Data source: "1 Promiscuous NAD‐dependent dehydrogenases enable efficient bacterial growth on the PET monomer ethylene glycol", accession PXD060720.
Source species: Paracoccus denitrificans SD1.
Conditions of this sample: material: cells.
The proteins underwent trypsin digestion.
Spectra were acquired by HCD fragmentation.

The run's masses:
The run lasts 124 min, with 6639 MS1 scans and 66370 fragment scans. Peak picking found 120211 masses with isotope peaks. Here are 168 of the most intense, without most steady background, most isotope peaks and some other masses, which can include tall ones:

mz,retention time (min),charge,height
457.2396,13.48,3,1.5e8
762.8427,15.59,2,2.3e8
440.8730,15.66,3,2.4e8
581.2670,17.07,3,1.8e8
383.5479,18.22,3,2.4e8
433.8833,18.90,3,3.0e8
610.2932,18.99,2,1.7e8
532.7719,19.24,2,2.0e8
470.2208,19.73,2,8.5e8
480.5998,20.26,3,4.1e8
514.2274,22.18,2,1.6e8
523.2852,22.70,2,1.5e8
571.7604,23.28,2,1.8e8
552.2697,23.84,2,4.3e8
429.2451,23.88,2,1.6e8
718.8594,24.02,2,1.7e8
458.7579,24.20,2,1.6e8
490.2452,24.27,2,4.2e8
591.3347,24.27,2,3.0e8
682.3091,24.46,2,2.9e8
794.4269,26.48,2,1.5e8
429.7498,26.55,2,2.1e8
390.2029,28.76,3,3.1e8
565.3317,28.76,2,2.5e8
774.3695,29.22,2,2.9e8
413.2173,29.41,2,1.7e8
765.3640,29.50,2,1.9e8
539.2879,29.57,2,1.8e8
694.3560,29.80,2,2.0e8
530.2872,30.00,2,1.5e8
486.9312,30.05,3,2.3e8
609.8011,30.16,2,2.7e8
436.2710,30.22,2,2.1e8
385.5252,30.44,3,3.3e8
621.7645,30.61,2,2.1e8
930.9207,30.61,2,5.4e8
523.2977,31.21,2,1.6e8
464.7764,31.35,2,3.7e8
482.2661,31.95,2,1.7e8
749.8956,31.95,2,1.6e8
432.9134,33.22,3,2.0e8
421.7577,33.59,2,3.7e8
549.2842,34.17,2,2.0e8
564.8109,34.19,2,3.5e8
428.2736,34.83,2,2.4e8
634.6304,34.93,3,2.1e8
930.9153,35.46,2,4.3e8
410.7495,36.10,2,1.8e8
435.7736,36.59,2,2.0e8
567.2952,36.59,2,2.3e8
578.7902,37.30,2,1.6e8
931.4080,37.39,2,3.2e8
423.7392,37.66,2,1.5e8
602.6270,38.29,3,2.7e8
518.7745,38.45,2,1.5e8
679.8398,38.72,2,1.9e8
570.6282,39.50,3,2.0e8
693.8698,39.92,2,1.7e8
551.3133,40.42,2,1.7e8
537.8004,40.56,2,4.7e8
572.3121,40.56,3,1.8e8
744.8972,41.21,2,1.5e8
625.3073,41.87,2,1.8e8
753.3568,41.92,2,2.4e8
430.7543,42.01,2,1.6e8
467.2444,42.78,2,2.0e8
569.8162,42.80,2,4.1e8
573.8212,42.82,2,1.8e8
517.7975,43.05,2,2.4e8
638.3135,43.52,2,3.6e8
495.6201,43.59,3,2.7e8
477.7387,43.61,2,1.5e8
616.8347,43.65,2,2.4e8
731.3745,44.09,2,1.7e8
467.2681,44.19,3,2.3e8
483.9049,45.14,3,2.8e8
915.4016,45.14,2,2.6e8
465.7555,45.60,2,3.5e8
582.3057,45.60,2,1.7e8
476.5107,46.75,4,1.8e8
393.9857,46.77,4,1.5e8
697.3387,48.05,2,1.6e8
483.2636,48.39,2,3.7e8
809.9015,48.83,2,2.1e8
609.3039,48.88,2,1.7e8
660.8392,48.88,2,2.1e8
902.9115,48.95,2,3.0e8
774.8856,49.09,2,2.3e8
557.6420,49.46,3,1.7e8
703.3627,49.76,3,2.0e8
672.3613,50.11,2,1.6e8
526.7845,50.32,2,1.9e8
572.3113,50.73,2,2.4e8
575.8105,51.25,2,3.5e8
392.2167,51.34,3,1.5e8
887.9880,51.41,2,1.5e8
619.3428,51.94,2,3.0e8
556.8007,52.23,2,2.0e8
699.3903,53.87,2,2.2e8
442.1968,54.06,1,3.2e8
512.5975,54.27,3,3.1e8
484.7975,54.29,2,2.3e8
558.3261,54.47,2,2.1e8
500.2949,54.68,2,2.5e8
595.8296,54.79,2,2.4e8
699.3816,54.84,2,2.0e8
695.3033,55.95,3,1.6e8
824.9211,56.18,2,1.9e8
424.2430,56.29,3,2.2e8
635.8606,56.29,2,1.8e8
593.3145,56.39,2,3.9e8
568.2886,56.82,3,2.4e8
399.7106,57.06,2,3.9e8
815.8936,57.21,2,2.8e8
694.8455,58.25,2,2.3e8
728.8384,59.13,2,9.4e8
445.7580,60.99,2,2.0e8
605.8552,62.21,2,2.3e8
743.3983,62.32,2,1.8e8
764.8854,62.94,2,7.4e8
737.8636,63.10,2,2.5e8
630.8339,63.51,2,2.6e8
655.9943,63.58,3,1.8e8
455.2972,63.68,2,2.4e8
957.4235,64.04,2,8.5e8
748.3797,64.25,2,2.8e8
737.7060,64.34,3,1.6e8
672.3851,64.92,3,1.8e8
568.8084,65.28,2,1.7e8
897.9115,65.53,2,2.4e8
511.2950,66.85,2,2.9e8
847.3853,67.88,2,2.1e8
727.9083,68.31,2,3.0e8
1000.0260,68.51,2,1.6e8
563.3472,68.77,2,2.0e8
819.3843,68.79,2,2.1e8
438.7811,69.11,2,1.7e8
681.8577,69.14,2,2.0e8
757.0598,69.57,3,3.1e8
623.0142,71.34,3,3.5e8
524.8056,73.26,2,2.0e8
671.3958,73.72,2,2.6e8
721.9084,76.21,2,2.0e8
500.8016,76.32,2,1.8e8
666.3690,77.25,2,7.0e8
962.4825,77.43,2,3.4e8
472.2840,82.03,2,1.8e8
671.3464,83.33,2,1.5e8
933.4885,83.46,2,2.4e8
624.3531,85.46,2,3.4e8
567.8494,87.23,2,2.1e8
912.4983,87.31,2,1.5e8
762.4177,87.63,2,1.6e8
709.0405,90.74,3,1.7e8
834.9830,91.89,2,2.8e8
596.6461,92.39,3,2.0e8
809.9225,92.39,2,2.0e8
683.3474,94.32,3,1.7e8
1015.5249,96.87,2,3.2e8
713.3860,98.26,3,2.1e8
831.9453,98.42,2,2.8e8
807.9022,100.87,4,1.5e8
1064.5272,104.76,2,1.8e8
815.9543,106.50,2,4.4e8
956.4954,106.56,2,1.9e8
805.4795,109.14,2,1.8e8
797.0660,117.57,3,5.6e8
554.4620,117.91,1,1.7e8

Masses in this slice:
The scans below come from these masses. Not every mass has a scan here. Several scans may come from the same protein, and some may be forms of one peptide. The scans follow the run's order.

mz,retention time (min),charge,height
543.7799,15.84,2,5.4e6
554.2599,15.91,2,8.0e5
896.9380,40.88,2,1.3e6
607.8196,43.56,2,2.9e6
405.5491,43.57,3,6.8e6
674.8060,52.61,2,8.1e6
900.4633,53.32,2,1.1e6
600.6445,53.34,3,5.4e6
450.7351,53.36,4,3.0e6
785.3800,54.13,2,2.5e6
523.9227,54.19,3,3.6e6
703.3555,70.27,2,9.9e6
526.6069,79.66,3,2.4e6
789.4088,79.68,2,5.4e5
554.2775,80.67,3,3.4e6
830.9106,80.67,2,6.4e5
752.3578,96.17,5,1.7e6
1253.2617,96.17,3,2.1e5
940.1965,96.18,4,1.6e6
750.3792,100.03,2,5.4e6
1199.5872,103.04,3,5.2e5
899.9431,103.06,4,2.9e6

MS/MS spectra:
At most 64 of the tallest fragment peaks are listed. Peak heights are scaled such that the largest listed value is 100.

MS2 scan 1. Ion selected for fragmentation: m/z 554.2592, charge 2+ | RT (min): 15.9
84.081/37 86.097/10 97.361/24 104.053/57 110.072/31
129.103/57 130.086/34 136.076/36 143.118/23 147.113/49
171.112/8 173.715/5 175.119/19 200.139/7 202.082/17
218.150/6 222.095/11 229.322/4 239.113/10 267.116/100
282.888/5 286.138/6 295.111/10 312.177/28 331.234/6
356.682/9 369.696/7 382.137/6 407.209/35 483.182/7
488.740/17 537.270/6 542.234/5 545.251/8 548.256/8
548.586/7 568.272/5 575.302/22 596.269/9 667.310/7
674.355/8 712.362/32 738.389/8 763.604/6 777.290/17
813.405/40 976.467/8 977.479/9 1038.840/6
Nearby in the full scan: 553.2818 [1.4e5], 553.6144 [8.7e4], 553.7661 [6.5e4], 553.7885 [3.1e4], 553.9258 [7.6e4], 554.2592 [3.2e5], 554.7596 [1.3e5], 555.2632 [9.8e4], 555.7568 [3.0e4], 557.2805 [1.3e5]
Best hit: MYTHEDLAK
Confidence: very high
Close rivals: nothing close
Source protein: Cobyrinic acid a,c-diamide synthase (Pden_2913, A1B653)
Identified fragments: imm. K-NH3 = 84.081, imm. L/I = 86.097, imm. M = 104.053, imm. H = 110.072, y1-H2O = 129.103, y1-NH3 = 130.086, imm. Y = 136.076, y1 = 147.113, y2-H2O = 200.139, y2 = 218.150, int TH = 239.113, b2 = 295.111, y3 = 331.234, y6²⁺ = 356.682, int HED = 382.137, y7²⁺ = 407.209, int THED = 483.182, y8²⁺ = 488.740, prec-H2O²⁺ = 545.251, y5 = 575.302, y6 = 712.362, b6 = 777.290, y7 = 813.405, y8 = 976.467

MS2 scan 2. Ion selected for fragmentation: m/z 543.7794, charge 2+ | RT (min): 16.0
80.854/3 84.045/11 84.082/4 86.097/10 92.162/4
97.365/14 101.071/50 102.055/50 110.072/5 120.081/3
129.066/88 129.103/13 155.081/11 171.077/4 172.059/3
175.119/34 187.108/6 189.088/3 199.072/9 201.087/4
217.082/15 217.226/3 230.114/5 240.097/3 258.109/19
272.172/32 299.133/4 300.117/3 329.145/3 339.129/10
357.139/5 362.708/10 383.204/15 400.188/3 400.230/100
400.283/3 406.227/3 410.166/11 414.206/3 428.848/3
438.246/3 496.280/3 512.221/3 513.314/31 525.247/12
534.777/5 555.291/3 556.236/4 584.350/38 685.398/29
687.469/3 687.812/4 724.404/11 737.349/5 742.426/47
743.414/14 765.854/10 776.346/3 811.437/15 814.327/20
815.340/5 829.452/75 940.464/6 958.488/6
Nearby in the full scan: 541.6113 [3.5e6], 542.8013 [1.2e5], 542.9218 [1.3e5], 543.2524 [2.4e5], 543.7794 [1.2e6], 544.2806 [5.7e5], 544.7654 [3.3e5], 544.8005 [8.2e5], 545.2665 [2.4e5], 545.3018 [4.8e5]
Best hit: GAESGTALPQR
Confidence: very high
Close rivals: nothing close
Source protein: Cobyrinic acid a,c-diamide synthase (Pden_2913, A1B653)
Identified fragments: imm. E-H2O = 84.045, imm. L/I = 86.097, a2 = 101.071, imm. E = 102.055, b2 = 129.066, y1 = 175.119, int ES-CO = 189.088, int ES-H2O = 199.072, int AE = 201.087, int ES = 217.082, a3 = 230.114, b3-H2O = 240.097, b3 = 258.109, y7-H2O²⁺ = 362.708, y3-NH3 = 383.204, y3 = 400.230, y8-H2O²⁺ = 406.227, y4 = 513.314, prec-H2O²⁺ = 534.777, b7-H2O = 556.236, y5 = 584.350, y6 = 685.398, y7-H2O = 724.404, y7 = 742.426, y8-H2O = 811.437, y8 = 829.452, y9 = 958.488

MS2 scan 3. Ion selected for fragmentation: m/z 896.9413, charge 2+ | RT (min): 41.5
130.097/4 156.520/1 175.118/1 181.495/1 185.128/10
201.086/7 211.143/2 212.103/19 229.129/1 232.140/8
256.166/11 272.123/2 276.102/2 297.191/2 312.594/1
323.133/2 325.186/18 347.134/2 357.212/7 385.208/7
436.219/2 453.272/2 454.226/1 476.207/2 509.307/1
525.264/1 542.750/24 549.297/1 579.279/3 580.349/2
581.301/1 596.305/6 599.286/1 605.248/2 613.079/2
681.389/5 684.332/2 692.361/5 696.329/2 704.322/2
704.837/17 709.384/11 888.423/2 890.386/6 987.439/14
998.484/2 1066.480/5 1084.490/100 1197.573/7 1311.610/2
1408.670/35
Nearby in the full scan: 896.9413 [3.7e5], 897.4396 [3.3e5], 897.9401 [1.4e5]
Best hit: LAAEPNLPPGEVEEDGR
Confidence: very high
Close rivals: nothing close
Source protein: Cobyrinic acid a,c-diamide synthase (Pden_2913, A1B653)
Identified fragments: y1 = 175.118, b2 = 185.128, int AE = 201.086, int LP = 211.143, int PN = 212.103, y2 = 232.140, b3 = 256.166, int AAE = 272.123, int PNL = 325.186, a4 = 357.212, b4 = 385.208, int EPNL = 454.226, y4 = 476.207, y10²⁺ = 542.750, b6-NH3 = 579.279, b6 = 596.305, y11²⁺ = 599.286, y5 = 605.248, a7 = 681.389, b7-NH3 = 692.361, y13-NH3²⁺ = 696.329, y6 = 704.322, y13²⁺ = 704.837, b7 = 709.384, prec-NH3²⁺ = 888.423, y8 = 890.386, y9 = 987.439, y10-H2O = 1066.480, y10 = 1084.490, y11 = 1197.573, y12 = 1311.610, y13 = 1408.670

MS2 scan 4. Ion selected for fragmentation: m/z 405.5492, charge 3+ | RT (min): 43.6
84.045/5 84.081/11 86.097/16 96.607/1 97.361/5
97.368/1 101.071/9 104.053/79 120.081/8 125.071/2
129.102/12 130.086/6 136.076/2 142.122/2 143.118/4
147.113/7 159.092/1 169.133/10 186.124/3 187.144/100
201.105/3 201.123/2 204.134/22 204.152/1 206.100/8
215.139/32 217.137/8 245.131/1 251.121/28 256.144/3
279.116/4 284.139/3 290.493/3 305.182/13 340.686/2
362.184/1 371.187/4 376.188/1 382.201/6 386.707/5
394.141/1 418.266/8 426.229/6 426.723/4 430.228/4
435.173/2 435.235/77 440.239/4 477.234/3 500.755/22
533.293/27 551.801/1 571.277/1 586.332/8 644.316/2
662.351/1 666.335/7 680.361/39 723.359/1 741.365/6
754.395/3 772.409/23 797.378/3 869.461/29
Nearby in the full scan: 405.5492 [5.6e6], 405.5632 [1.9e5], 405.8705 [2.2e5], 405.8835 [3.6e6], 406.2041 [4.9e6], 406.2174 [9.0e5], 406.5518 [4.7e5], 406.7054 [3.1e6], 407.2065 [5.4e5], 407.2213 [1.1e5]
Best hit: TLMPWRPEGK
Confidence: very high
Close rivals: nothing close
Source protein: Cobyrinic acid a,c-diamide synthase (Pden_2913, A1B653)
Identified fragments: imm. E-H2O = 84.045, imm. K-NH3 = 84.081, imm. L/I = 86.097, imm. M = 104.053, y1-H2O = 129.102, y1-NH3 = 130.086, y1 = 147.113, imm. W = 159.092, y2-H2O = 186.124, a2 = 187.144, y2 = 204.134, b2 = 215.139, int LM-CO = 217.137, int LM = 245.131, int PW-CO = 256.144, int PW = 284.139, y7³⁺ = 290.493, y6²⁺ = 386.707, y7-H2O²⁺ = 426.229, y7-NH3²⁺ = 426.723, y4 = 430.228, y7²⁺ = 435.235, int PWR = 440.239, y8²⁺ = 500.755, int MPWR = 571.277, y5 = 586.332, int PWRPE = 666.335, int PWRPEG = 723.359, y6-H2O = 754.395, y6 = 772.409, y7 = 869.461
Probably co-isolated: MFDLTGK/2 at m/z 406.20, with b2 = 279.116, y3 = 305.182, b3 = 394.141, y4 = 418.266, y5 = 533.293, y6 = 680.361

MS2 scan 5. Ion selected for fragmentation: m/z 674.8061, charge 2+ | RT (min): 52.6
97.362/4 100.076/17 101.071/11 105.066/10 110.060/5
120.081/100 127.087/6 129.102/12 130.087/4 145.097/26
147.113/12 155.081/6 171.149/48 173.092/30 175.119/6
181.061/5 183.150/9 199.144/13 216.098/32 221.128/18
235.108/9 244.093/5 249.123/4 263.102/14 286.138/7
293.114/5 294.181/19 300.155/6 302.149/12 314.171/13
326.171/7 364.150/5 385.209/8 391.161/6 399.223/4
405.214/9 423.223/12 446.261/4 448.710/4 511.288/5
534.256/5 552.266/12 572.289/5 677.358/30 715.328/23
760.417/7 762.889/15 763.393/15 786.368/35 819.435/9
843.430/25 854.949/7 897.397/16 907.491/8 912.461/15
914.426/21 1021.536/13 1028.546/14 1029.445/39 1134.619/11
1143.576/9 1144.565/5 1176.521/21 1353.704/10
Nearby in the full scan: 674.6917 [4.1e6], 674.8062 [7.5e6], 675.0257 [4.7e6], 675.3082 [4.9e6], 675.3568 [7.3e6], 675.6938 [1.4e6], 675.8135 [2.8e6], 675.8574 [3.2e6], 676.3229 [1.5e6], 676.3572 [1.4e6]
Best hit: ATFDQAYEEFK
Confidence: very high
Close rivals: nothing close
Source protein: Cobyrinic acid a,c-diamide synthase (Pden_2913, A1B653)
Identified fragments: imm. Q = 101.071, imm. F = 120.081, y1-H2O = 129.102, y1-NH3 = 130.087, a2 = 145.097, y1 = 147.113, b2-H2O = 155.081, b2 = 173.092, int DQ-CO = 216.098, int TF-CO = 221.128, int AY = 235.108, int DQ = 244.093, int TF = 249.123, int FD = 263.102, int YE = 293.114, y2 = 294.181, b3-H2O = 302.149, int TFD = 364.150, int FDQ = 391.161, y3-H2O = 405.214, y3 = 423.223, y7-H2O²⁺ = 448.710, y4-H2O = 534.256, y4 = 552.266, y5 = 715.328, y6 = 786.368, y7-NH3 = 897.397, y7 = 914.426, y8 = 1029.445, y9 = 1176.521
Probably co-isolated: VVDALGNPIDGKGPLNASER/3 at m/z 674.69, with y1 = 175.119, b2 = 199.144, b3 = 314.171, b4 = 385.209, y8 = 843.430, y10 = 1028.546, y11 = 1143.576, y13 = 1353.704

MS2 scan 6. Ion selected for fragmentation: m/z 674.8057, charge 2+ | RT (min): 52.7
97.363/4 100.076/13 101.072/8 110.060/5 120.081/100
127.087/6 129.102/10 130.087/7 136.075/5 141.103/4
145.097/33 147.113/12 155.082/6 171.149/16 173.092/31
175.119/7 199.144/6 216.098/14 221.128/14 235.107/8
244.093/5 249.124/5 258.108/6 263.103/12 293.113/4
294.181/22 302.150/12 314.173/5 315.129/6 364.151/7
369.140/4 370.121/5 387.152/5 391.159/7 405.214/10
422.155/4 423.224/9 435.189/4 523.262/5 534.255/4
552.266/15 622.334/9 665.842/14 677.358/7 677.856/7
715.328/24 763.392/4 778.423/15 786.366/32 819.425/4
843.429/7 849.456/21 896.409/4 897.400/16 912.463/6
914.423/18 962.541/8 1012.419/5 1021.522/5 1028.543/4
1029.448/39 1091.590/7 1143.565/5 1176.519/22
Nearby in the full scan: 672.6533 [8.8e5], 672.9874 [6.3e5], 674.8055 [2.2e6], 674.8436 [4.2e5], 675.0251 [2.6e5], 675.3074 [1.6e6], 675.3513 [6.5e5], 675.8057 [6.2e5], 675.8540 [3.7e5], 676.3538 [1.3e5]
Same precursor as scan 5 and at about the same time. Shared peaks include scan 5's y2, y3, y4, y5, y6, y7, y8 and y9.
Best hit: ATFDQAYEEFK
Confidence: very high
Close rivals: nothing close
Source protein: Cobyrinic acid a,c-diamide synthase (Pden_2913, A1B653)
Identified fragments: imm. Q = 101.072, imm. F = 120.081, y1-H2O = 129.102, y1-NH3 = 130.087, imm. Y = 136.075, a2 = 145.097, y1 = 147.113, b2-H2O = 155.082, b2 = 173.092, int DQ-CO = 216.098, int TF-CO = 221.128, int AY = 235.107, int DQ = 244.093, int TF = 249.124, int FD = 263.103, int YE = 293.113, y2 = 294.181, b3-H2O = 302.150, int DQA = 315.129, int TFD = 364.151, int FDQ = 391.159, y3-H2O = 405.214, int YEE = 422.155, y3 = 423.224, b4 = 435.189, y4-H2O = 534.255, y4 = 552.266, y5 = 715.328, y6 = 786.366, y7-H2O = 896.409, y7-NH3 = 897.400, y7 = 914.423, y8-NH3 = 1012.419, y8 = 1029.448, y9 = 1176.519

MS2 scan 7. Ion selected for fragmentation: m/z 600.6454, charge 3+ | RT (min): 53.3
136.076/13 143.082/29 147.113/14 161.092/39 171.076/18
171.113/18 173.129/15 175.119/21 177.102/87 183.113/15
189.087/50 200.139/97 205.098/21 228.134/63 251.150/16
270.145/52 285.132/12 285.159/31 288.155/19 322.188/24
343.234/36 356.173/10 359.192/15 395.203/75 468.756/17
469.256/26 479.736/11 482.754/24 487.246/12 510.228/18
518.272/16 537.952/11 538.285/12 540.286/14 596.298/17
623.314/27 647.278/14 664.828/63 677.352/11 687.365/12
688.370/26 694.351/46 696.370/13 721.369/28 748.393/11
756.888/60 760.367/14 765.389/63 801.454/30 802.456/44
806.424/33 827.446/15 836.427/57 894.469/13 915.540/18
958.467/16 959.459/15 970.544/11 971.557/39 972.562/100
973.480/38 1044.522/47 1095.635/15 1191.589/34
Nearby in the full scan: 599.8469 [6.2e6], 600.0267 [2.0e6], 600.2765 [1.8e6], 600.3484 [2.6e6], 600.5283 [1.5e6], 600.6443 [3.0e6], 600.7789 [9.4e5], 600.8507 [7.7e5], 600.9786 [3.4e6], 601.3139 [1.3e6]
Best hit: STVALHFAHAAALDGYR
Confidence: very high
Close rivals: nothing close
Source protein: Cobyrinic acid a,c-diamide synthase (Pden_2913, A1B653)
Identified fragments: imm. Y = 136.076, int AA = 143.082, a2 = 161.092, b2-H2O = 171.076, int VA = 171.113, y1 = 175.119, b2 = 189.087, int LH = 251.150, b3-H2O = 270.145, int HF = 285.132, b3 = 288.155, int ALH = 322.188, int HFA = 356.173, b4 = 359.192, y3 = 395.203, int ALHF = 469.256, b9²⁺ = 482.754, y9²⁺ = 487.246, y4 = 510.228, b10²⁺ = 518.272, y15³⁺ = 537.952, y15³⁺ isotope = 538.285, y11²⁺ = 596.298, y5 = 623.314, y12²⁺ = 664.828, y6 = 694.351, y13²⁺ = 721.369, y14²⁺ = 756.888, y7 = 765.389, y15²⁺ = 806.424, b8 = 827.446, y8 = 836.427, y9 = 973.480, y10 = 1044.522, y11 = 1191.589

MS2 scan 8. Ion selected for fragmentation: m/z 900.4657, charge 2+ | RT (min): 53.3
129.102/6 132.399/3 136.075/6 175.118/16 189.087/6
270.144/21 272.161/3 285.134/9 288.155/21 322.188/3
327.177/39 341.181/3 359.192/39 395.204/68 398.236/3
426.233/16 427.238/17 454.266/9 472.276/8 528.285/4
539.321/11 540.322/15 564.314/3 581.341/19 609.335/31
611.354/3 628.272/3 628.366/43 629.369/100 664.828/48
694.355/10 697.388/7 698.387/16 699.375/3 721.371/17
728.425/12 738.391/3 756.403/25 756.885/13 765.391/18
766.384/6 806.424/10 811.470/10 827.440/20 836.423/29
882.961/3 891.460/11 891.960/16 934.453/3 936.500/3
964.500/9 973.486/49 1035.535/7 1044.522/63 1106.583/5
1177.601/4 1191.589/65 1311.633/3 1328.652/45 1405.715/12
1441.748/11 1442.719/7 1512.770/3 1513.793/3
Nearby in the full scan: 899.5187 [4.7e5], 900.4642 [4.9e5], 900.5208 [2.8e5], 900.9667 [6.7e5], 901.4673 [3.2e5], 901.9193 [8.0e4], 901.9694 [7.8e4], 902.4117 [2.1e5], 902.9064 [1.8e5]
Same neutral mass as scan 7, at another charge and at about the same time. Shared peaks include that scan's y8, y9, y10, y11, y12²⁺, y13²⁺, y14²⁺ and y15²⁺.
Best hit: STVALHFAHAAALDGYR
Confidence: very high
Close rivals: nothing close
Source protein: Cobyrinic acid a,c-diamide synthase (Pden_2913, A1B653)
Identified fragments: imm. Y = 136.075, y1 = 175.118, b2 = 189.087, b3-H2O = 270.144, int TVA = 272.161, int HF = 285.134, b3 = 288.155, int ALH = 322.188, b4-H2O = 341.181, b4 = 359.192, y3 = 395.204, b5-H2O = 454.266, b5 = 472.276, a6 = 581.341, b6 = 609.335, y12²⁺ = 664.828, y6 = 694.355, y13²⁺ = 721.371, b7-H2O = 738.391, b7 = 756.403, y14²⁺ = 756.885, y7 = 765.391, y15²⁺ = 806.424, b8 = 827.440, y8 = 836.423, prec-H2O²⁺ = 891.460, prec-H2O²⁺ isotope = 891.960, a9 = 936.500, b9 = 964.500, y9 = 973.486, b10 = 1035.535, y10 = 1044.522, b11 = 1106.583, b12 = 1177.601, y11 = 1191.589, y12-NH3 = 1311.633, y12 = 1328.652, b14 = 1405.715, y14 = 1512.770

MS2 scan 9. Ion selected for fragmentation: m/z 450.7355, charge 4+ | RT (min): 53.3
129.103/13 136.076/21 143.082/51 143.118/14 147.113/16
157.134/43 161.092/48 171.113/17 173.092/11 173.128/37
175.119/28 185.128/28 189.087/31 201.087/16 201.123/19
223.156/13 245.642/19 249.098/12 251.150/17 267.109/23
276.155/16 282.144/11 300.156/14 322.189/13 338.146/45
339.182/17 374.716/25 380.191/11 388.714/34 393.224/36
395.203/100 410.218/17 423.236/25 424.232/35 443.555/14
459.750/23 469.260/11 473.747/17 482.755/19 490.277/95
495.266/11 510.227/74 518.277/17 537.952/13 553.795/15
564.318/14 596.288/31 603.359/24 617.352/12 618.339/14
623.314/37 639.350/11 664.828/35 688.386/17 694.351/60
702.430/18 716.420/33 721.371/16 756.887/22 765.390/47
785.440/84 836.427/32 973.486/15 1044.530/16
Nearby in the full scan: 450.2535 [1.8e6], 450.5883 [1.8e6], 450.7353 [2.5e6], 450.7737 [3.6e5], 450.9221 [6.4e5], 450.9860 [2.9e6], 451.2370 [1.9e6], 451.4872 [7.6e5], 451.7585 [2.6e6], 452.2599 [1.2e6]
Same neutral mass as scan 7, in a different charge state and at about the same time. Shared peaks include scan 7's y7, y8, y9, y10, y12²⁺, y13²⁺, y14²⁺ and y15³⁺.
Best hit: STVALHFAHAAALDGYR
Confidence: very high
Close rivals: nothing close
Source protein: Cobyrinic acid a,c-diamide synthase (Pden_2913, A1B653)
Identified fragments: imm. Y = 136.076, int AA = 143.082, int VA-CO = 143.118, int AL-CO = 157.134, a2 = 161.092, int VA = 171.113, int TV-CO = 173.128, y1 = 175.119, int AL = 185.128, b2 = 189.087, int TV = 201.123, int LH-CO = 223.156, int LH = 251.150, int ALD = 300.156, int ALH = 322.189, y3 = 395.203, y12³⁺ = 443.555, int ALHF = 469.260, b9-H2O²⁺ = 473.747, b9²⁺ = 482.755, y4 = 510.227, b10²⁺ = 518.277, y15³⁺ = 537.952, b11²⁺ = 553.795, y5 = 623.314, y12²⁺ = 664.828, y6 = 694.351, y13²⁺ = 721.371, y14²⁺ = 756.887, y7 = 765.390, y8 = 836.427, y9 = 973.486, y10 = 1044.530

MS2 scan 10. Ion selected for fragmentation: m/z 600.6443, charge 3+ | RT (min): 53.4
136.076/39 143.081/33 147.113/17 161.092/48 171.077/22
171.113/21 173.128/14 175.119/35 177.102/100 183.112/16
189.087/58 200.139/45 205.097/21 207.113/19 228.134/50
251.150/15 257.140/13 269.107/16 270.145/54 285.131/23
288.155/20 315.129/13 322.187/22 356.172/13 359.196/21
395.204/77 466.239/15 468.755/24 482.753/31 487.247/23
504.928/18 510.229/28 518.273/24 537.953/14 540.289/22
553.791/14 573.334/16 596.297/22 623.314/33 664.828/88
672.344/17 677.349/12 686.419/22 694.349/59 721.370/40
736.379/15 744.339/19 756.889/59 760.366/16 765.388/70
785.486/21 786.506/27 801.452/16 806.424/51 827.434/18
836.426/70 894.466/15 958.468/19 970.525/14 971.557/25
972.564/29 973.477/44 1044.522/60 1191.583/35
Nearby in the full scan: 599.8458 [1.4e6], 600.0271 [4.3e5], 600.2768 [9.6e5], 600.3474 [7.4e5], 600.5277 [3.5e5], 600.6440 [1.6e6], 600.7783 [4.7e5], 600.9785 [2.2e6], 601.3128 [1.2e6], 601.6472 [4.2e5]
The same neutral mass as scan 9, in a different charge state and at about the same time. The peaks in common include that scan's y7, y8, y9, y10, y12²⁺, y13²⁺, y14²⁺ and y15³⁺.
Best hit: STVALHFAHAAALDGYR
Confidence: very high
Close rivals: nothing close
Source protein: Cobyrinic acid a,c-diamide synthase (Pden_2913, A1B653)
Identified fragments: imm. Y = 136.076, int AA = 143.081, a2 = 161.092, b2-H2O = 171.077, int VA = 171.113, y1 = 175.119, b2 = 189.087, int LH = 251.150, b3-H2O = 270.145, b3 = 288.155, int ALH = 322.187, int HFA = 356.172, b4 = 359.196, y3 = 395.204, b9²⁺ = 482.753, y9²⁺ = 487.247, y14³⁺ = 504.928, y4 = 510.229, b10²⁺ = 518.273, y15³⁺ = 537.953, b11²⁺ = 553.791, y11²⁺ = 596.297, y5 = 623.314, y12²⁺ = 664.828, y6 = 694.349, y13²⁺ = 721.370, y14²⁺ = 756.889, y7 = 765.388, y15²⁺ = 806.424, b8 = 827.434, y8 = 836.426, y9 = 973.477, y10 = 1044.522, y11 = 1191.583

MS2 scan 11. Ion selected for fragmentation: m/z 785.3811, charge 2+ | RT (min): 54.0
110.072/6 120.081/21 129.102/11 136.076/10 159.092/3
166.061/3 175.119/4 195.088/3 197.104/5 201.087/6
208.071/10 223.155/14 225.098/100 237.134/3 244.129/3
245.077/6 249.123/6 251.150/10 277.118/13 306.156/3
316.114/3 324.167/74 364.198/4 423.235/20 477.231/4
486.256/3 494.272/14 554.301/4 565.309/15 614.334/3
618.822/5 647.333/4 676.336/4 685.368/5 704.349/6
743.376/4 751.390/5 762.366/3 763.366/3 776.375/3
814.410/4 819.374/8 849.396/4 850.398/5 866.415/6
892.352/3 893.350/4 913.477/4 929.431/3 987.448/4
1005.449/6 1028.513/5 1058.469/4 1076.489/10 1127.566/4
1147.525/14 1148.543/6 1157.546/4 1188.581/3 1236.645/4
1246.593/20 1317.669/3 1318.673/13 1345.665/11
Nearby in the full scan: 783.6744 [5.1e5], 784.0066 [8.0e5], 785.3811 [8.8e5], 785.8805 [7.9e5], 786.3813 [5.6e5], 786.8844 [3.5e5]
Best hit: SHVVAAWDKLEDEA
Confidence: very high
Close rivals: nothing close
Source protein: Cobyrinic acid a,c-diamide synthase (Pden_2913, A1B653)
Identified fragments: imm. H = 110.072, imm. W = 159.092, a2 = 197.104, y2-H2O = 201.087, b2 = 225.098, int HV = 237.134, int DK = 244.129, int ED = 245.077, b3-H2O = 306.156, y3-H2O = 316.114, b3 = 324.167, b4 = 423.235, int DKLE = 486.256, b5 = 494.272, b10²⁺ = 554.301, b6 = 565.309, b11²⁺ = 618.822, b12²⁺ = 676.336, y6 = 704.349, b7 = 751.390, prec-H2O²⁺ = 776.375, y7 = 819.374, b8 = 866.415, y8-H2O = 987.448, y8 = 1005.449, y9-H2O = 1058.469, y9 = 1076.489, y10 = 1147.525, b11 = 1236.645, y11 = 1246.593, y12 = 1345.665

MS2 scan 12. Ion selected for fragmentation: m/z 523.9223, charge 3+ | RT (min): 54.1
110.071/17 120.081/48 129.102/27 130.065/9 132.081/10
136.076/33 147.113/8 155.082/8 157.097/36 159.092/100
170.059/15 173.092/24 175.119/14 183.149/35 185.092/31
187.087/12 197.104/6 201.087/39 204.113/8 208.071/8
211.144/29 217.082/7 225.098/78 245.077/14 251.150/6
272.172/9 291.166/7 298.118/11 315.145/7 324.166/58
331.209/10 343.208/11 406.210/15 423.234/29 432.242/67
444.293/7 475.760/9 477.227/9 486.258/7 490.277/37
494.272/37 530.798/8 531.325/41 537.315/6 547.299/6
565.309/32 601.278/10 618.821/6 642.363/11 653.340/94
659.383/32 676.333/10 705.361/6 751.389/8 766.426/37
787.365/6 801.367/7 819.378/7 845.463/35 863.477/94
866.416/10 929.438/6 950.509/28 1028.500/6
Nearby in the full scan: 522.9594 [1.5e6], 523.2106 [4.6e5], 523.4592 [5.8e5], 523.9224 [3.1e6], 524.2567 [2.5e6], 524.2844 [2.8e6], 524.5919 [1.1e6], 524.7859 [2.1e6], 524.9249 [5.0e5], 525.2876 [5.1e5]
The same neutral mass as scan 11, at another charge and at about the same time. The peaks in common include that scan's b4, b5, b6, b7, b8, b11²⁺, b12²⁺ and y7.
Best hit: SHVVAAWDKLEDEA
Confidence: very high
Close rivals: nothing close
Source protein: Cobyrinic acid a,c-diamide synthase (Pden_2913, A1B653)
Identified fragments: imm. H = 110.071, imm. W = 159.092, a2 = 197.104, y2-H2O = 201.087, b2 = 225.098, b3 = 324.166, b4 = 423.234, int DKLE = 486.258, b5 = 494.272, a6 = 537.315, b6-H2O = 547.299, b6 = 565.309, b11²⁺ = 618.821, b12²⁺ = 676.333, b7 = 751.389, y7-H2O = 801.367, y7 = 819.378, b8 = 866.416

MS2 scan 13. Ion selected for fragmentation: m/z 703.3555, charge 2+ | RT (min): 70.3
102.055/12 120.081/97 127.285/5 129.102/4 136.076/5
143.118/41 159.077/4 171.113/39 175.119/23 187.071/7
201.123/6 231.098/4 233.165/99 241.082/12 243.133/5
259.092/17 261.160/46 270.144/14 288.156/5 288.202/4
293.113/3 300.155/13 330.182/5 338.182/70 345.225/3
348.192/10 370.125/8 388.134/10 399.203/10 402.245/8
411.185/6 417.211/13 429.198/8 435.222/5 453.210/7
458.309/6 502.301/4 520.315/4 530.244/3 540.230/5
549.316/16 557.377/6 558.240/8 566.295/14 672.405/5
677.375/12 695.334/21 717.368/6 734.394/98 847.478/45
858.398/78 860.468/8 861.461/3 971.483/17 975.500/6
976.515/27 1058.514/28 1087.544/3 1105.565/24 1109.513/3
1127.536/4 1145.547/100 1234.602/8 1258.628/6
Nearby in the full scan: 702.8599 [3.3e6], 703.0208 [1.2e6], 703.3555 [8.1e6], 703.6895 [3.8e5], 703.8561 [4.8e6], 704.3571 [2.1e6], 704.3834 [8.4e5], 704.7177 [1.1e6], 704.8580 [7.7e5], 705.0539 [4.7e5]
Best hit: FLSSIYEIDYR
Confidence: very high
Close rivals: nothing close
Source protein: Cobyrinic acid a,c-diamide synthase (Pden_2913, A1B653)
Identified fragments: imm. E = 102.055, imm. F = 120.081, imm. Y = 136.076, y1 = 175.119, int LS = 201.123, a2 = 233.165, int EI = 243.133, b2 = 261.160, int LSS-H2O = 270.144, int LSS = 288.156, int YE = 293.113, b3-H2O = 330.182, y2 = 338.182, b3 = 348.192, b4-H2O = 417.211, b4 = 435.222, y3 = 453.210, y4 = 566.295, y5 = 695.334, y6 = 858.398, y7 = 971.483, y8 = 1058.514, y9-H2O = 1127.536, y9 = 1145.547, y10 = 1258.628
Probably co-isolated: GESFGIKGEQVDGMDVLAVR/3 at m/z 703.02, with b2 = 187.071, y3 = 345.225, y4 = 458.309, y5 = 557.377, y6 = 672.405, y8 = 860.468

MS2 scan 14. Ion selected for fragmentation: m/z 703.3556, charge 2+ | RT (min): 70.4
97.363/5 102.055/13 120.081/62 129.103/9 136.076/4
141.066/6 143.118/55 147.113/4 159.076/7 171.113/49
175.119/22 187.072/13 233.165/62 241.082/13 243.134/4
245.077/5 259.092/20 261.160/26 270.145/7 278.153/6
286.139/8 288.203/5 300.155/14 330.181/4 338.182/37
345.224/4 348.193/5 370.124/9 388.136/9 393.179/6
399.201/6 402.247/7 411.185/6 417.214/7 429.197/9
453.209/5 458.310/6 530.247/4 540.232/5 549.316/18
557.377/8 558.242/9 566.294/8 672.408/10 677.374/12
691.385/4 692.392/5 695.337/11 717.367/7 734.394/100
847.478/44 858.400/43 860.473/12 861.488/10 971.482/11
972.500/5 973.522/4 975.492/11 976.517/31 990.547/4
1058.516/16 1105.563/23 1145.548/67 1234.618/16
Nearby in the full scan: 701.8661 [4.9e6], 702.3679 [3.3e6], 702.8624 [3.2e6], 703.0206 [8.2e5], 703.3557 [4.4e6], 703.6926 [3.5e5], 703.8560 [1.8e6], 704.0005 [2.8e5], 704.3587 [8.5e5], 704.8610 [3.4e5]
The same precursor as scan 13 and at about the same time. Shared peaks include that scan's y2, y3, y4, y5, y6, y7, y8 and y9.
Best hit: FLSSIYEIDYR
Confidence: very high
Close rivals: nothing close
Source protein: Cobyrinic acid a,c-diamide synthase (Pden_2913, A1B653)
Identified fragments: imm. E = 102.055, imm. F = 120.081, imm. Y = 136.076, y1 = 175.119, a2 = 233.165, b2 = 261.160, b3-H2O = 330.181, y2 = 338.182, b3 = 348.193, b4-H2O = 417.214, y3 = 453.209, y4 = 566.294, y5 = 695.337, y6 = 858.400, y7 = 971.482, y8 = 1058.516, y9 = 1145.548
Probably co-isolated: GLEEEIGQFNIR/2 at m/z 702.86, with b2 = 171.113, y2 = 288.203, b3 = 300.155, y3 = 402.247, b4 = 429.197, y4 = 549.316, b5 = 558.242, y5 = 677.374, y6 = 734.394, y7 = 847.478, y8 = 976.517, y9 = 1105.563

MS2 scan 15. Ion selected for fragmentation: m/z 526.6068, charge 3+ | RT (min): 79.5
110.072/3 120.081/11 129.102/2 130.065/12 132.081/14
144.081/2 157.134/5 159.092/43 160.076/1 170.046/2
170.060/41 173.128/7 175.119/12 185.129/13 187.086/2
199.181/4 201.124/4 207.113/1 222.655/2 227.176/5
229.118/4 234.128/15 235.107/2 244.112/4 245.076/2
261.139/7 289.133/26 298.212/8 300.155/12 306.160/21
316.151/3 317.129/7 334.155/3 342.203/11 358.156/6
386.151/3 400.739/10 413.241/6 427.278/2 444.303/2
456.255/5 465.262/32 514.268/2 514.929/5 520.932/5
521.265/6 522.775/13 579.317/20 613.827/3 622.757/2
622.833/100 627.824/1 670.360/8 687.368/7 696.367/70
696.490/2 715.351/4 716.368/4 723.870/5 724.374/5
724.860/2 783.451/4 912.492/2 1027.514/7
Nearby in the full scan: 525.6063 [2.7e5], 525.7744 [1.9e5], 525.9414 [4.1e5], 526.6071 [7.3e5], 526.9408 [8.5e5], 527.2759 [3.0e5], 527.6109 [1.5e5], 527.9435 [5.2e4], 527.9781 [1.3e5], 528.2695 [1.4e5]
Best hit: WFSLDEINELRR
Confidence: very high
Close rivals: nothing close
Source protein: Cobyrinic acid a,c-diamide synthase (Pden_2913, A1B653)
Identified fragments: imm. F = 120.081, imm. W = 159.092, int SL-CO = 173.128, y1 = 175.119, int SL = 201.124, int FS-CO = 207.113, y3²⁺ = 222.655, int LD = 229.118, int FS = 235.107, int DE = 245.076, a2 = 306.160, int SLD = 316.151, b2 = 334.155, y6²⁺ = 400.739, y3-NH3 = 427.278, y3 = 444.303, y7-H2O²⁺ = 456.255, y7²⁺ = 465.262, prec-NH3³⁺ = 520.932, prec-NH3³⁺ isotope = 521.265, y8²⁺ = 522.775, y9²⁺ = 579.317, y10-H2O²⁺ = 613.827, y10²⁺ = 622.833, y5-NH3 = 670.360, y11-H2O²⁺ = 687.368, y11²⁺ = 696.367, y6-NH3 = 783.451, y7-NH3 = 912.492, y8-NH3 = 1027.514

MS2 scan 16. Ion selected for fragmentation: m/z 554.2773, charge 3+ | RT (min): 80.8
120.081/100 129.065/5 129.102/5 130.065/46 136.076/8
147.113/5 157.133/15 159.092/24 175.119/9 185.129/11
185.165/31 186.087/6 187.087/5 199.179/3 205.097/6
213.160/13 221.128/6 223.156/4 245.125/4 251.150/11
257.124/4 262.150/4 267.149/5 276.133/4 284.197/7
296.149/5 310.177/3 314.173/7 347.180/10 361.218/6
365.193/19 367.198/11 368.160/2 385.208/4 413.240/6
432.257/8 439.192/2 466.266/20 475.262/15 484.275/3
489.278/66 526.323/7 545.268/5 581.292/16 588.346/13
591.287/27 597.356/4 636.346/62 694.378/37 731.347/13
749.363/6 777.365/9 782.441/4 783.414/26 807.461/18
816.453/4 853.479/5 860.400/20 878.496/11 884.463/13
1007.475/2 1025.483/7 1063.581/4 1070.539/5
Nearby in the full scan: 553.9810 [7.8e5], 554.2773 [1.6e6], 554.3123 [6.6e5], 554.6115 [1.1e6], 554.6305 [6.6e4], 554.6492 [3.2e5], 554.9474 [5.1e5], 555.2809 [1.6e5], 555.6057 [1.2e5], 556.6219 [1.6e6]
Best hit: HLNPEWTFFGAVSR
Confidence: very high
Close rivals: nothing close
Source protein: Cobyrinic acid a,c-diamide synthase (Pden_2913, A1B653)
Identified fragments: imm. F = 120.081, int GA = 129.065, imm. W = 159.092, y1 = 175.119, int FG = 205.097, a2 = 223.156, y2-NH3 = 245.125, b2 = 251.150, y2 = 262.150, int FGA = 276.133, b5²⁺ = 296.149, b3-H2O = 347.180, y3 = 361.218, b3 = 365.193, y4 = 432.257, y5 = 489.278, b5 = 591.287, y6 = 636.346, b6 = 777.365, y7 = 783.414, b7-H2O = 860.400, y8 = 884.463, b8-H2O = 1007.475, b8 = 1025.483, y9 = 1070.539
Probably co-isolated: VIAIEAGQAIIDVGYK/3 at m/z 553.98, with y1 = 147.113, b2 = 213.160, b3 = 284.197, y2 = 310.177, y3 = 367.198, y4 = 466.266, b5 = 526.323, y5 = 581.292, b6 = 597.356, y6 = 694.378, b8 = 782.441, y7 = 807.461, b9 = 853.479, y8 = 878.496, y10 = 1063.581

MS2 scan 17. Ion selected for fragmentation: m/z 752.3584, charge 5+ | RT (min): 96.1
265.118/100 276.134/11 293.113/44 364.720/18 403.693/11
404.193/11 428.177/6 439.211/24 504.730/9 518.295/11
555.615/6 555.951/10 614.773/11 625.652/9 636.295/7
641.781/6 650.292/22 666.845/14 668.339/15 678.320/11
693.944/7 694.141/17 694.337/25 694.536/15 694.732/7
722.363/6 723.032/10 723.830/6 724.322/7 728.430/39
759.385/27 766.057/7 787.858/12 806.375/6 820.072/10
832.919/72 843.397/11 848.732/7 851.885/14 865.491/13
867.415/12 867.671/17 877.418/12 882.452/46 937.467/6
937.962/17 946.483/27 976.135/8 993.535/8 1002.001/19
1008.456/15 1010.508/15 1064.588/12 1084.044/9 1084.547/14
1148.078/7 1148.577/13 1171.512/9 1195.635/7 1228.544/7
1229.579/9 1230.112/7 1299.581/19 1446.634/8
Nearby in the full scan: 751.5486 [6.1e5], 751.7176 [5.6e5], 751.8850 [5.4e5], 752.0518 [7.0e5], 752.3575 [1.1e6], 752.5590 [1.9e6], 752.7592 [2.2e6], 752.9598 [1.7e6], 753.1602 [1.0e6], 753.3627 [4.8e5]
Best hit: YEPSNELHQAMYGAFQQVFGQHMAQHPIELTR
Confidence: very high
Close rivals: nothing close
Source protein: Cobyrinic acid a,c-diamide synthase (Pden_2913, A1B653)
Identified fragments: a2 = 265.118, int FQ = 276.134, b2 = 293.113, y6²⁺ = 364.720, int FQQ = 404.193, int EPSN = 428.177, y4 = 518.295, y14³⁺ = 555.615, y14³⁺ isotope = 555.951, b11-H2O²⁺ = 641.781, y11²⁺ = 666.845, int PSNELH = 678.320, y12-NH3²⁺ = 722.363, y18³⁺ = 723.032, y6 = 728.430, y13²⁺ = 759.385, y21³⁺ = 820.072, y14²⁺ = 832.919, y7 = 865.491, y15²⁺ = 882.452, y16-H2O²⁺ = 937.467, y16-NH3²⁺ = 937.962, y16²⁺ = 946.483, y8 = 993.535, y17-NH3²⁺ = 1002.001, y17²⁺ = 1010.508, y9 = 1064.588, y18²⁺ = 1084.044, y18²⁺ isotope = 1084.547, y20²⁺ = 1148.078, y20²⁺ isotope = 1148.577, y10 = 1195.635

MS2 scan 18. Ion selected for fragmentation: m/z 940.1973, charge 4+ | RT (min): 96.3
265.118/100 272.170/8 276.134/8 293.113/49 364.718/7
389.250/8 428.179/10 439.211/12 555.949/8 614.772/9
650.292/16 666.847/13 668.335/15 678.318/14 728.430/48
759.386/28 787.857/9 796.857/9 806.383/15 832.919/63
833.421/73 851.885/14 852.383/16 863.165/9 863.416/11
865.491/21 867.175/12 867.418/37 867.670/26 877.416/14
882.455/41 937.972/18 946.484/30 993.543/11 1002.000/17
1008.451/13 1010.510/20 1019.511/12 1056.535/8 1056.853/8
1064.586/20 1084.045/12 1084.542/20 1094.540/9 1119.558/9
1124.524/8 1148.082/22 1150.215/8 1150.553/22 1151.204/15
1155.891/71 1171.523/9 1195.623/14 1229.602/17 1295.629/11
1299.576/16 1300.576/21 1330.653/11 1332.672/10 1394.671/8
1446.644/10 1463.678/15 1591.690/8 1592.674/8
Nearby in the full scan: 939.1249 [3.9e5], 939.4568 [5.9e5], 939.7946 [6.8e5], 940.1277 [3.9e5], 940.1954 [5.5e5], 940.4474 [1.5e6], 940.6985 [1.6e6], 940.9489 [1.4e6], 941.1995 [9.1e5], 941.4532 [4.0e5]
The same neutral mass as scan 17, in a different charge state and at about the same time. Recurring here: scan 17's y11²⁺, y13²⁺, y14²⁺, y15²⁺, y16²⁺, y17²⁺, y18²⁺ and y20²⁺.
Best hit: YEPSNELHQAMYGAFQQVFGQHMAQHPIELTR
Confidence: very high
Close rivals: nothing close
Source protein: Cobyrinic acid a,c-diamide synthase (Pden_2913, A1B653)
Identified fragments: a2 = 265.118, int FQ = 276.134, b2 = 293.113, y6²⁺ = 364.718, y3 = 389.250, int EPSN = 428.179, y11²⁺ = 666.847, int PSNELH = 678.318, y6 = 728.430, y13²⁺ = 759.386, y14²⁺ = 832.919, y14²⁺ isotope = 833.421, y7 = 865.491, y30⁴⁺ = 867.175, y30⁴⁺ isotope = 867.418, y30⁴⁺ 2nd isotope = 867.670, y15²⁺ = 882.455, y16-NH3²⁺ = 937.972, y16²⁺ = 946.484, y8 = 993.543, y17-NH3²⁺ = 1002.000, y17²⁺ = 1010.510, y9 = 1064.586, y18²⁺ = 1084.045, y18²⁺ isotope = 1084.542, y28³⁺ = 1094.540, y19²⁺ = 1119.558, y20²⁺ = 1148.082, y30³⁺ = 1155.891, y10 = 1195.623, y21²⁺ = 1229.602, b11 = 1300.576, y23²⁺ = 1330.653, y11 = 1332.672, y24²⁺ = 1394.671, b14 = 1591.690

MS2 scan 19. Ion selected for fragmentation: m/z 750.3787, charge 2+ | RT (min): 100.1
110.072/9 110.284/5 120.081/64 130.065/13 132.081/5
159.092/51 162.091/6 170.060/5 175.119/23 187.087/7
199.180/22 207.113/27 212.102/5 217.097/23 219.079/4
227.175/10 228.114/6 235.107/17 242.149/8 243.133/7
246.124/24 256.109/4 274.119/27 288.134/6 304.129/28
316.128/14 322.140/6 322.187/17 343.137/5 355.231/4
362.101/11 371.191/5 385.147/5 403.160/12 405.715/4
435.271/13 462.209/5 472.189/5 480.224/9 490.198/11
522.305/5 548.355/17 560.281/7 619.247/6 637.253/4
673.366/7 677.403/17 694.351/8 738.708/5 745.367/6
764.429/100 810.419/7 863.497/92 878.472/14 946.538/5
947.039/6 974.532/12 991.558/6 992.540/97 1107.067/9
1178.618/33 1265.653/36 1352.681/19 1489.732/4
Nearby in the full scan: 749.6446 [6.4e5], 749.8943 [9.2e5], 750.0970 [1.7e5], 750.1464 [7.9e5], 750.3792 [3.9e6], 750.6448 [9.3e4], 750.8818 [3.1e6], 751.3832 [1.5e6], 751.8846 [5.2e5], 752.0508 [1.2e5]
Best hit: FSSWEVSELIFR
Confidence: very high
Close rivals: nothing close
Source protein: Cobyrinic acid a,c-diamide synthase (Pden_2913, A1B653)
Identified fragments: imm. F = 120.081, imm. W = 159.092, y1 = 175.119, int LI-CO = 199.180, a2 = 207.113, b2-H2O = 217.097, int LI = 227.175, b2 = 235.107, int EL = 243.133, int SW-CO = 246.124, int SW-H2O = 256.109, int SW = 274.119, int WE-CO = 288.134, b3-H2O = 304.129, int WE = 316.128, b3 = 322.140, y2 = 322.187, int SWE-H2O = 385.147, int SWE = 403.160, y3 = 435.271, y4 = 548.355, b5-H2O = 619.247, y5 = 677.403, y6 = 764.429, y7 = 863.497, y8-H2O = 974.532, y8 = 992.540, y9 = 1178.618, y10 = 1265.653, y11 = 1352.681
Probably co-isolated: DMDFLLAGDVFTR/2 at m/z 750.36, with b3 = 362.101, y4 = 522.305, y6 = 694.351, y8 = 878.472, y9 = 991.558

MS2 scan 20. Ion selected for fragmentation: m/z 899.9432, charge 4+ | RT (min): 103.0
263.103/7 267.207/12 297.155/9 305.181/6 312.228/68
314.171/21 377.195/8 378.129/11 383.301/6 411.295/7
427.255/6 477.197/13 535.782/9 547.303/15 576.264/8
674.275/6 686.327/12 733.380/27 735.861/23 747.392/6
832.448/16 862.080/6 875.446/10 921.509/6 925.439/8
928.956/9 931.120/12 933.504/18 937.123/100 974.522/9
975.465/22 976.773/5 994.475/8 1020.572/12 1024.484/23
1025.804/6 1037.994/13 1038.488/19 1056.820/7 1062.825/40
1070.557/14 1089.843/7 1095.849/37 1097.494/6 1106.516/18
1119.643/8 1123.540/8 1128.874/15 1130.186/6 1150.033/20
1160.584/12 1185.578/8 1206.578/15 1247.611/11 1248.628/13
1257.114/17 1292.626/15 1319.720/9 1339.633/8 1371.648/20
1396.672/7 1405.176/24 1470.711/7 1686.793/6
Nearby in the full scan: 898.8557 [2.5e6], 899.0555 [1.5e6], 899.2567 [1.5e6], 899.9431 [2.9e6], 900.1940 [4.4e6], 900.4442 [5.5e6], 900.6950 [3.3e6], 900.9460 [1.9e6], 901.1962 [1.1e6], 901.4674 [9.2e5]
Best hit: VLVVDFDPQATLSHSMGLTDVGEDHTVWGIMAR
Confidence: very high
Close rivals: nothing close
Source protein: Cobyrinic acid a,c-diamide synthase (Pden_2913, A1B653)
Identified fragments: int DF = 263.103, int PQA = 297.155, b3 = 312.228, int VVD = 314.171, y3 = 377.195, int DFD = 378.129, a4 = 383.301, b4 = 411.295, int LVVD = 427.255, int VDFD = 477.197, y9²⁺ = 535.782, y5 = 547.303, y12²⁺ = 686.327, y6 = 733.380, y13²⁺ = 735.861, y7 = 832.448, y24³⁺ = 862.080, y17²⁺ = 928.956, y8 = 933.504, y26³⁺ = 937.123, y27³⁺ = 975.465, y18²⁺ = 994.475, y28³⁺ = 1024.484, y19²⁺ = 1037.994, y19²⁺ isotope = 1038.488, y29³⁺ = 1062.825, y9 = 1070.557, y30³⁺ = 1095.849, y20²⁺ = 1106.516, y31³⁺ = 1128.874, y21²⁺ = 1150.033, y10 = 1185.578, y24²⁺ = 1292.626, y12 = 1371.648, y26-NH3²⁺ = 1396.672, y26²⁺ = 1405.176, y13 = 1470.711, y15 = 1686.793
Probably co-isolated: TDLLLHEVVVEAMSGEVQDVEVSAK/3 at m/z 899.79, with y3 = 305.181, y7 = 747.392, y8 = 875.446, b8 = 921.509, y9 = 974.522, b9 = 1020.572, b10 = 1119.643, y11 = 1160.584, y12 = 1247.611, b12 = 1319.720

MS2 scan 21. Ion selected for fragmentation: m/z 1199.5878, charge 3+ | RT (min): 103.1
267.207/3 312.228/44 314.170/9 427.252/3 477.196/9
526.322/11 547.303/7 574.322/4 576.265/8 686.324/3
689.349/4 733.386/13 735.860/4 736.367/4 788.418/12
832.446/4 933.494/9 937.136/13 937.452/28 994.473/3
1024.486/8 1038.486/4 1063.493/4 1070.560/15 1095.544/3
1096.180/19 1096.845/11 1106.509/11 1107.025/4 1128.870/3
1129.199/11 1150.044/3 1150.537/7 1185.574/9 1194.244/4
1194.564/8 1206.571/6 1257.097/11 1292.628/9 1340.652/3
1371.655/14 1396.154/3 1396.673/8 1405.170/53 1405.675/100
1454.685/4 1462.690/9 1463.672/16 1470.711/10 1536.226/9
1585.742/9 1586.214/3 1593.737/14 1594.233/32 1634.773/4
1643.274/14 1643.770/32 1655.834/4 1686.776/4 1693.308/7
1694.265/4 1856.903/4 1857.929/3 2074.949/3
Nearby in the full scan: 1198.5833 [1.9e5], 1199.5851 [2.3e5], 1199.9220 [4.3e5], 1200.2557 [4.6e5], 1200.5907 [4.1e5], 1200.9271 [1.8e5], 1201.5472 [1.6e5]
Same neutral mass as scan 20, in a different charge state and at about the same time. The peaks in common include that scan's y13²⁺, y15, y18²⁺, y20²⁺, y21²⁺, y24²⁺, y26²⁺ and y31³⁺.
Best hit: VLVVDFDPQATLSHSMGLTDVGEDHTVWGIMAR
Confidence: very high
Close rivals: nothing close
Source protein: Cobyrinic acid a,c-diamide synthase (Pden_2913, A1B653)
Identified fragments: b3 = 312.228, int VVD = 314.170, int LVVD = 427.252, int VDFD = 477.196, b5 = 526.322, y5 = 547.303, y12²⁺ = 686.324, y6 = 733.386, y13²⁺ = 735.860, y13²⁺ isotope = 736.367, b7 = 788.418, y7 = 832.446, y8 = 933.494, y18²⁺ = 994.473, y9 = 1070.560, y20²⁺ = 1106.509, y31³⁺ = 1128.870, y31³⁺ isotope = 1129.199, y21²⁺ = 1150.044, y21²⁺ isotope = 1150.537, y10 = 1185.574, b23²⁺ = 1206.571, y23²⁺ = 1257.097, y24²⁺ = 1292.628, y12 = 1371.655, y26-H2O²⁺ = 1396.154, y26-NH3²⁺ = 1396.673, y26²⁺ = 1405.170, y26²⁺ isotope = 1405.675, y27²⁺ = 1462.690, y13 = 1470.711, y28²⁺ = 1536.226, y14 = 1585.742, y29²⁺ = 1593.737, y29²⁺ isotope = 1594.233, y30-NH3²⁺ = 1634.773, y30²⁺ = 1643.274, y30²⁺ isotope = 1643.770, y15 = 1686.776, y17 = 1856.903, y19 = 2074.949

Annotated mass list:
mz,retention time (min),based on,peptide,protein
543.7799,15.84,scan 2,GAESGTALPQR,"Cobyrinic acid a,c-diamide synthase (A1B653)"
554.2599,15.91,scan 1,MYTHEDLAK,"Cobyrinic acid a,c-diamide synthase (A1B653)"
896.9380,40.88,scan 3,LAAEPNLPPGEVEEDGR,"Cobyrinic acid a,c-diamide synthase (A1B653)"
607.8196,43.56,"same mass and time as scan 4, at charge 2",TLMPWRPEGK,"Cobyrinic acid a,c-diamide synthase (A1B653)"
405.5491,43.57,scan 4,TLMPWRPEGK,"Cobyrinic acid a,c-diamide synthase (A1B653)"
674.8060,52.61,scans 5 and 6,ATFDQAYEEFK,"Cobyrinic acid a,c-diamide synthase (A1B653)"
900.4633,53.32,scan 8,STVALHFAHAAALDGYR,"Cobyrinic acid a,c-diamide synthase (A1B653)"
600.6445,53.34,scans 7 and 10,STVALHFAHAAALDGYR,"Cobyrinic acid a,c-diamide synthase (A1B653)"
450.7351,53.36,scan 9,STVALHFAHAAALDGYR,"Cobyrinic acid a,c-diamide synthase (A1B653)"
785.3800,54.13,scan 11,SHVVAAWDKLEDEA,"Cobyrinic acid a,c-diamide synthase (A1B653)"
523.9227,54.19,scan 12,SHVVAAWDKLEDEA,"Cobyrinic acid a,c-diamide synthase (A1B653)"
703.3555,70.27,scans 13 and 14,FLSSIYEIDYR,"Cobyrinic acid a,c-diamide synthase (A1B653)"
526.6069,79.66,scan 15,WFSLDEINELRR,"Cobyrinic acid a,c-diamide synthase (A1B653)"
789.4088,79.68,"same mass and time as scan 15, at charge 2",WFSLDEINELRR,"Cobyrinic acid a,c-diamide synthase (A1B653)"
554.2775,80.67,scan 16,HLNPEWTFFGAVSR,"Cobyrinic acid a,c-diamide synthase (A1B653)"
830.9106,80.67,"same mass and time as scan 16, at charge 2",HLNPEWTFFGAVSR,"Cobyrinic acid a,c-diamide synthase (A1B653)"
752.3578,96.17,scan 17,YEPSNELHQAMYGAFQQVFGQHMAQHPIELTR,"Cobyrinic acid a,c-diamide synthase (A1B653)"
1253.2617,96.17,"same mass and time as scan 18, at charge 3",YEPSNELHQAMYGAFQQVFGQHMAQHPIELTR,"Cobyrinic acid a,c-diamide synthase (A1B653)"
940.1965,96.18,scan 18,YEPSNELHQAMYGAFQQVFGQHMAQHPIELTR,"Cobyrinic acid a,c-diamide synthase (A1B653)"
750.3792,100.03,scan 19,FSSWEVSELIFR,"Cobyrinic acid a,c-diamide synthase (A1B653)"
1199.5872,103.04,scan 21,VLVVDFDPQATLSHSMGLTDVGEDHTVWGIMAR,"Cobyrinic acid a,c-diamide synthase (A1B653)"
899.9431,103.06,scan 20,VLVVDFDPQATLSHSMGLTDVGEDHTVWGIMAR,"Cobyrinic acid a,c-diamide synthase (A1B653)"

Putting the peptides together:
- Scans 1, 2, 3, 4, 5, 6, 7, 8, 9, 10, 11, 12, 13, 14, 15, 16, 17, 18, 19, 20 and 21: 13 peptides of Cobyrinic acid a,c-diamide synthase (Pden_2913, A1B653). These scans cover residues 1-9, 37-48, 58-74, 77-88, 96-105, 122-171, 186-196, 245-258, 349-380, 388-398 and 410-434 of its 434 residues.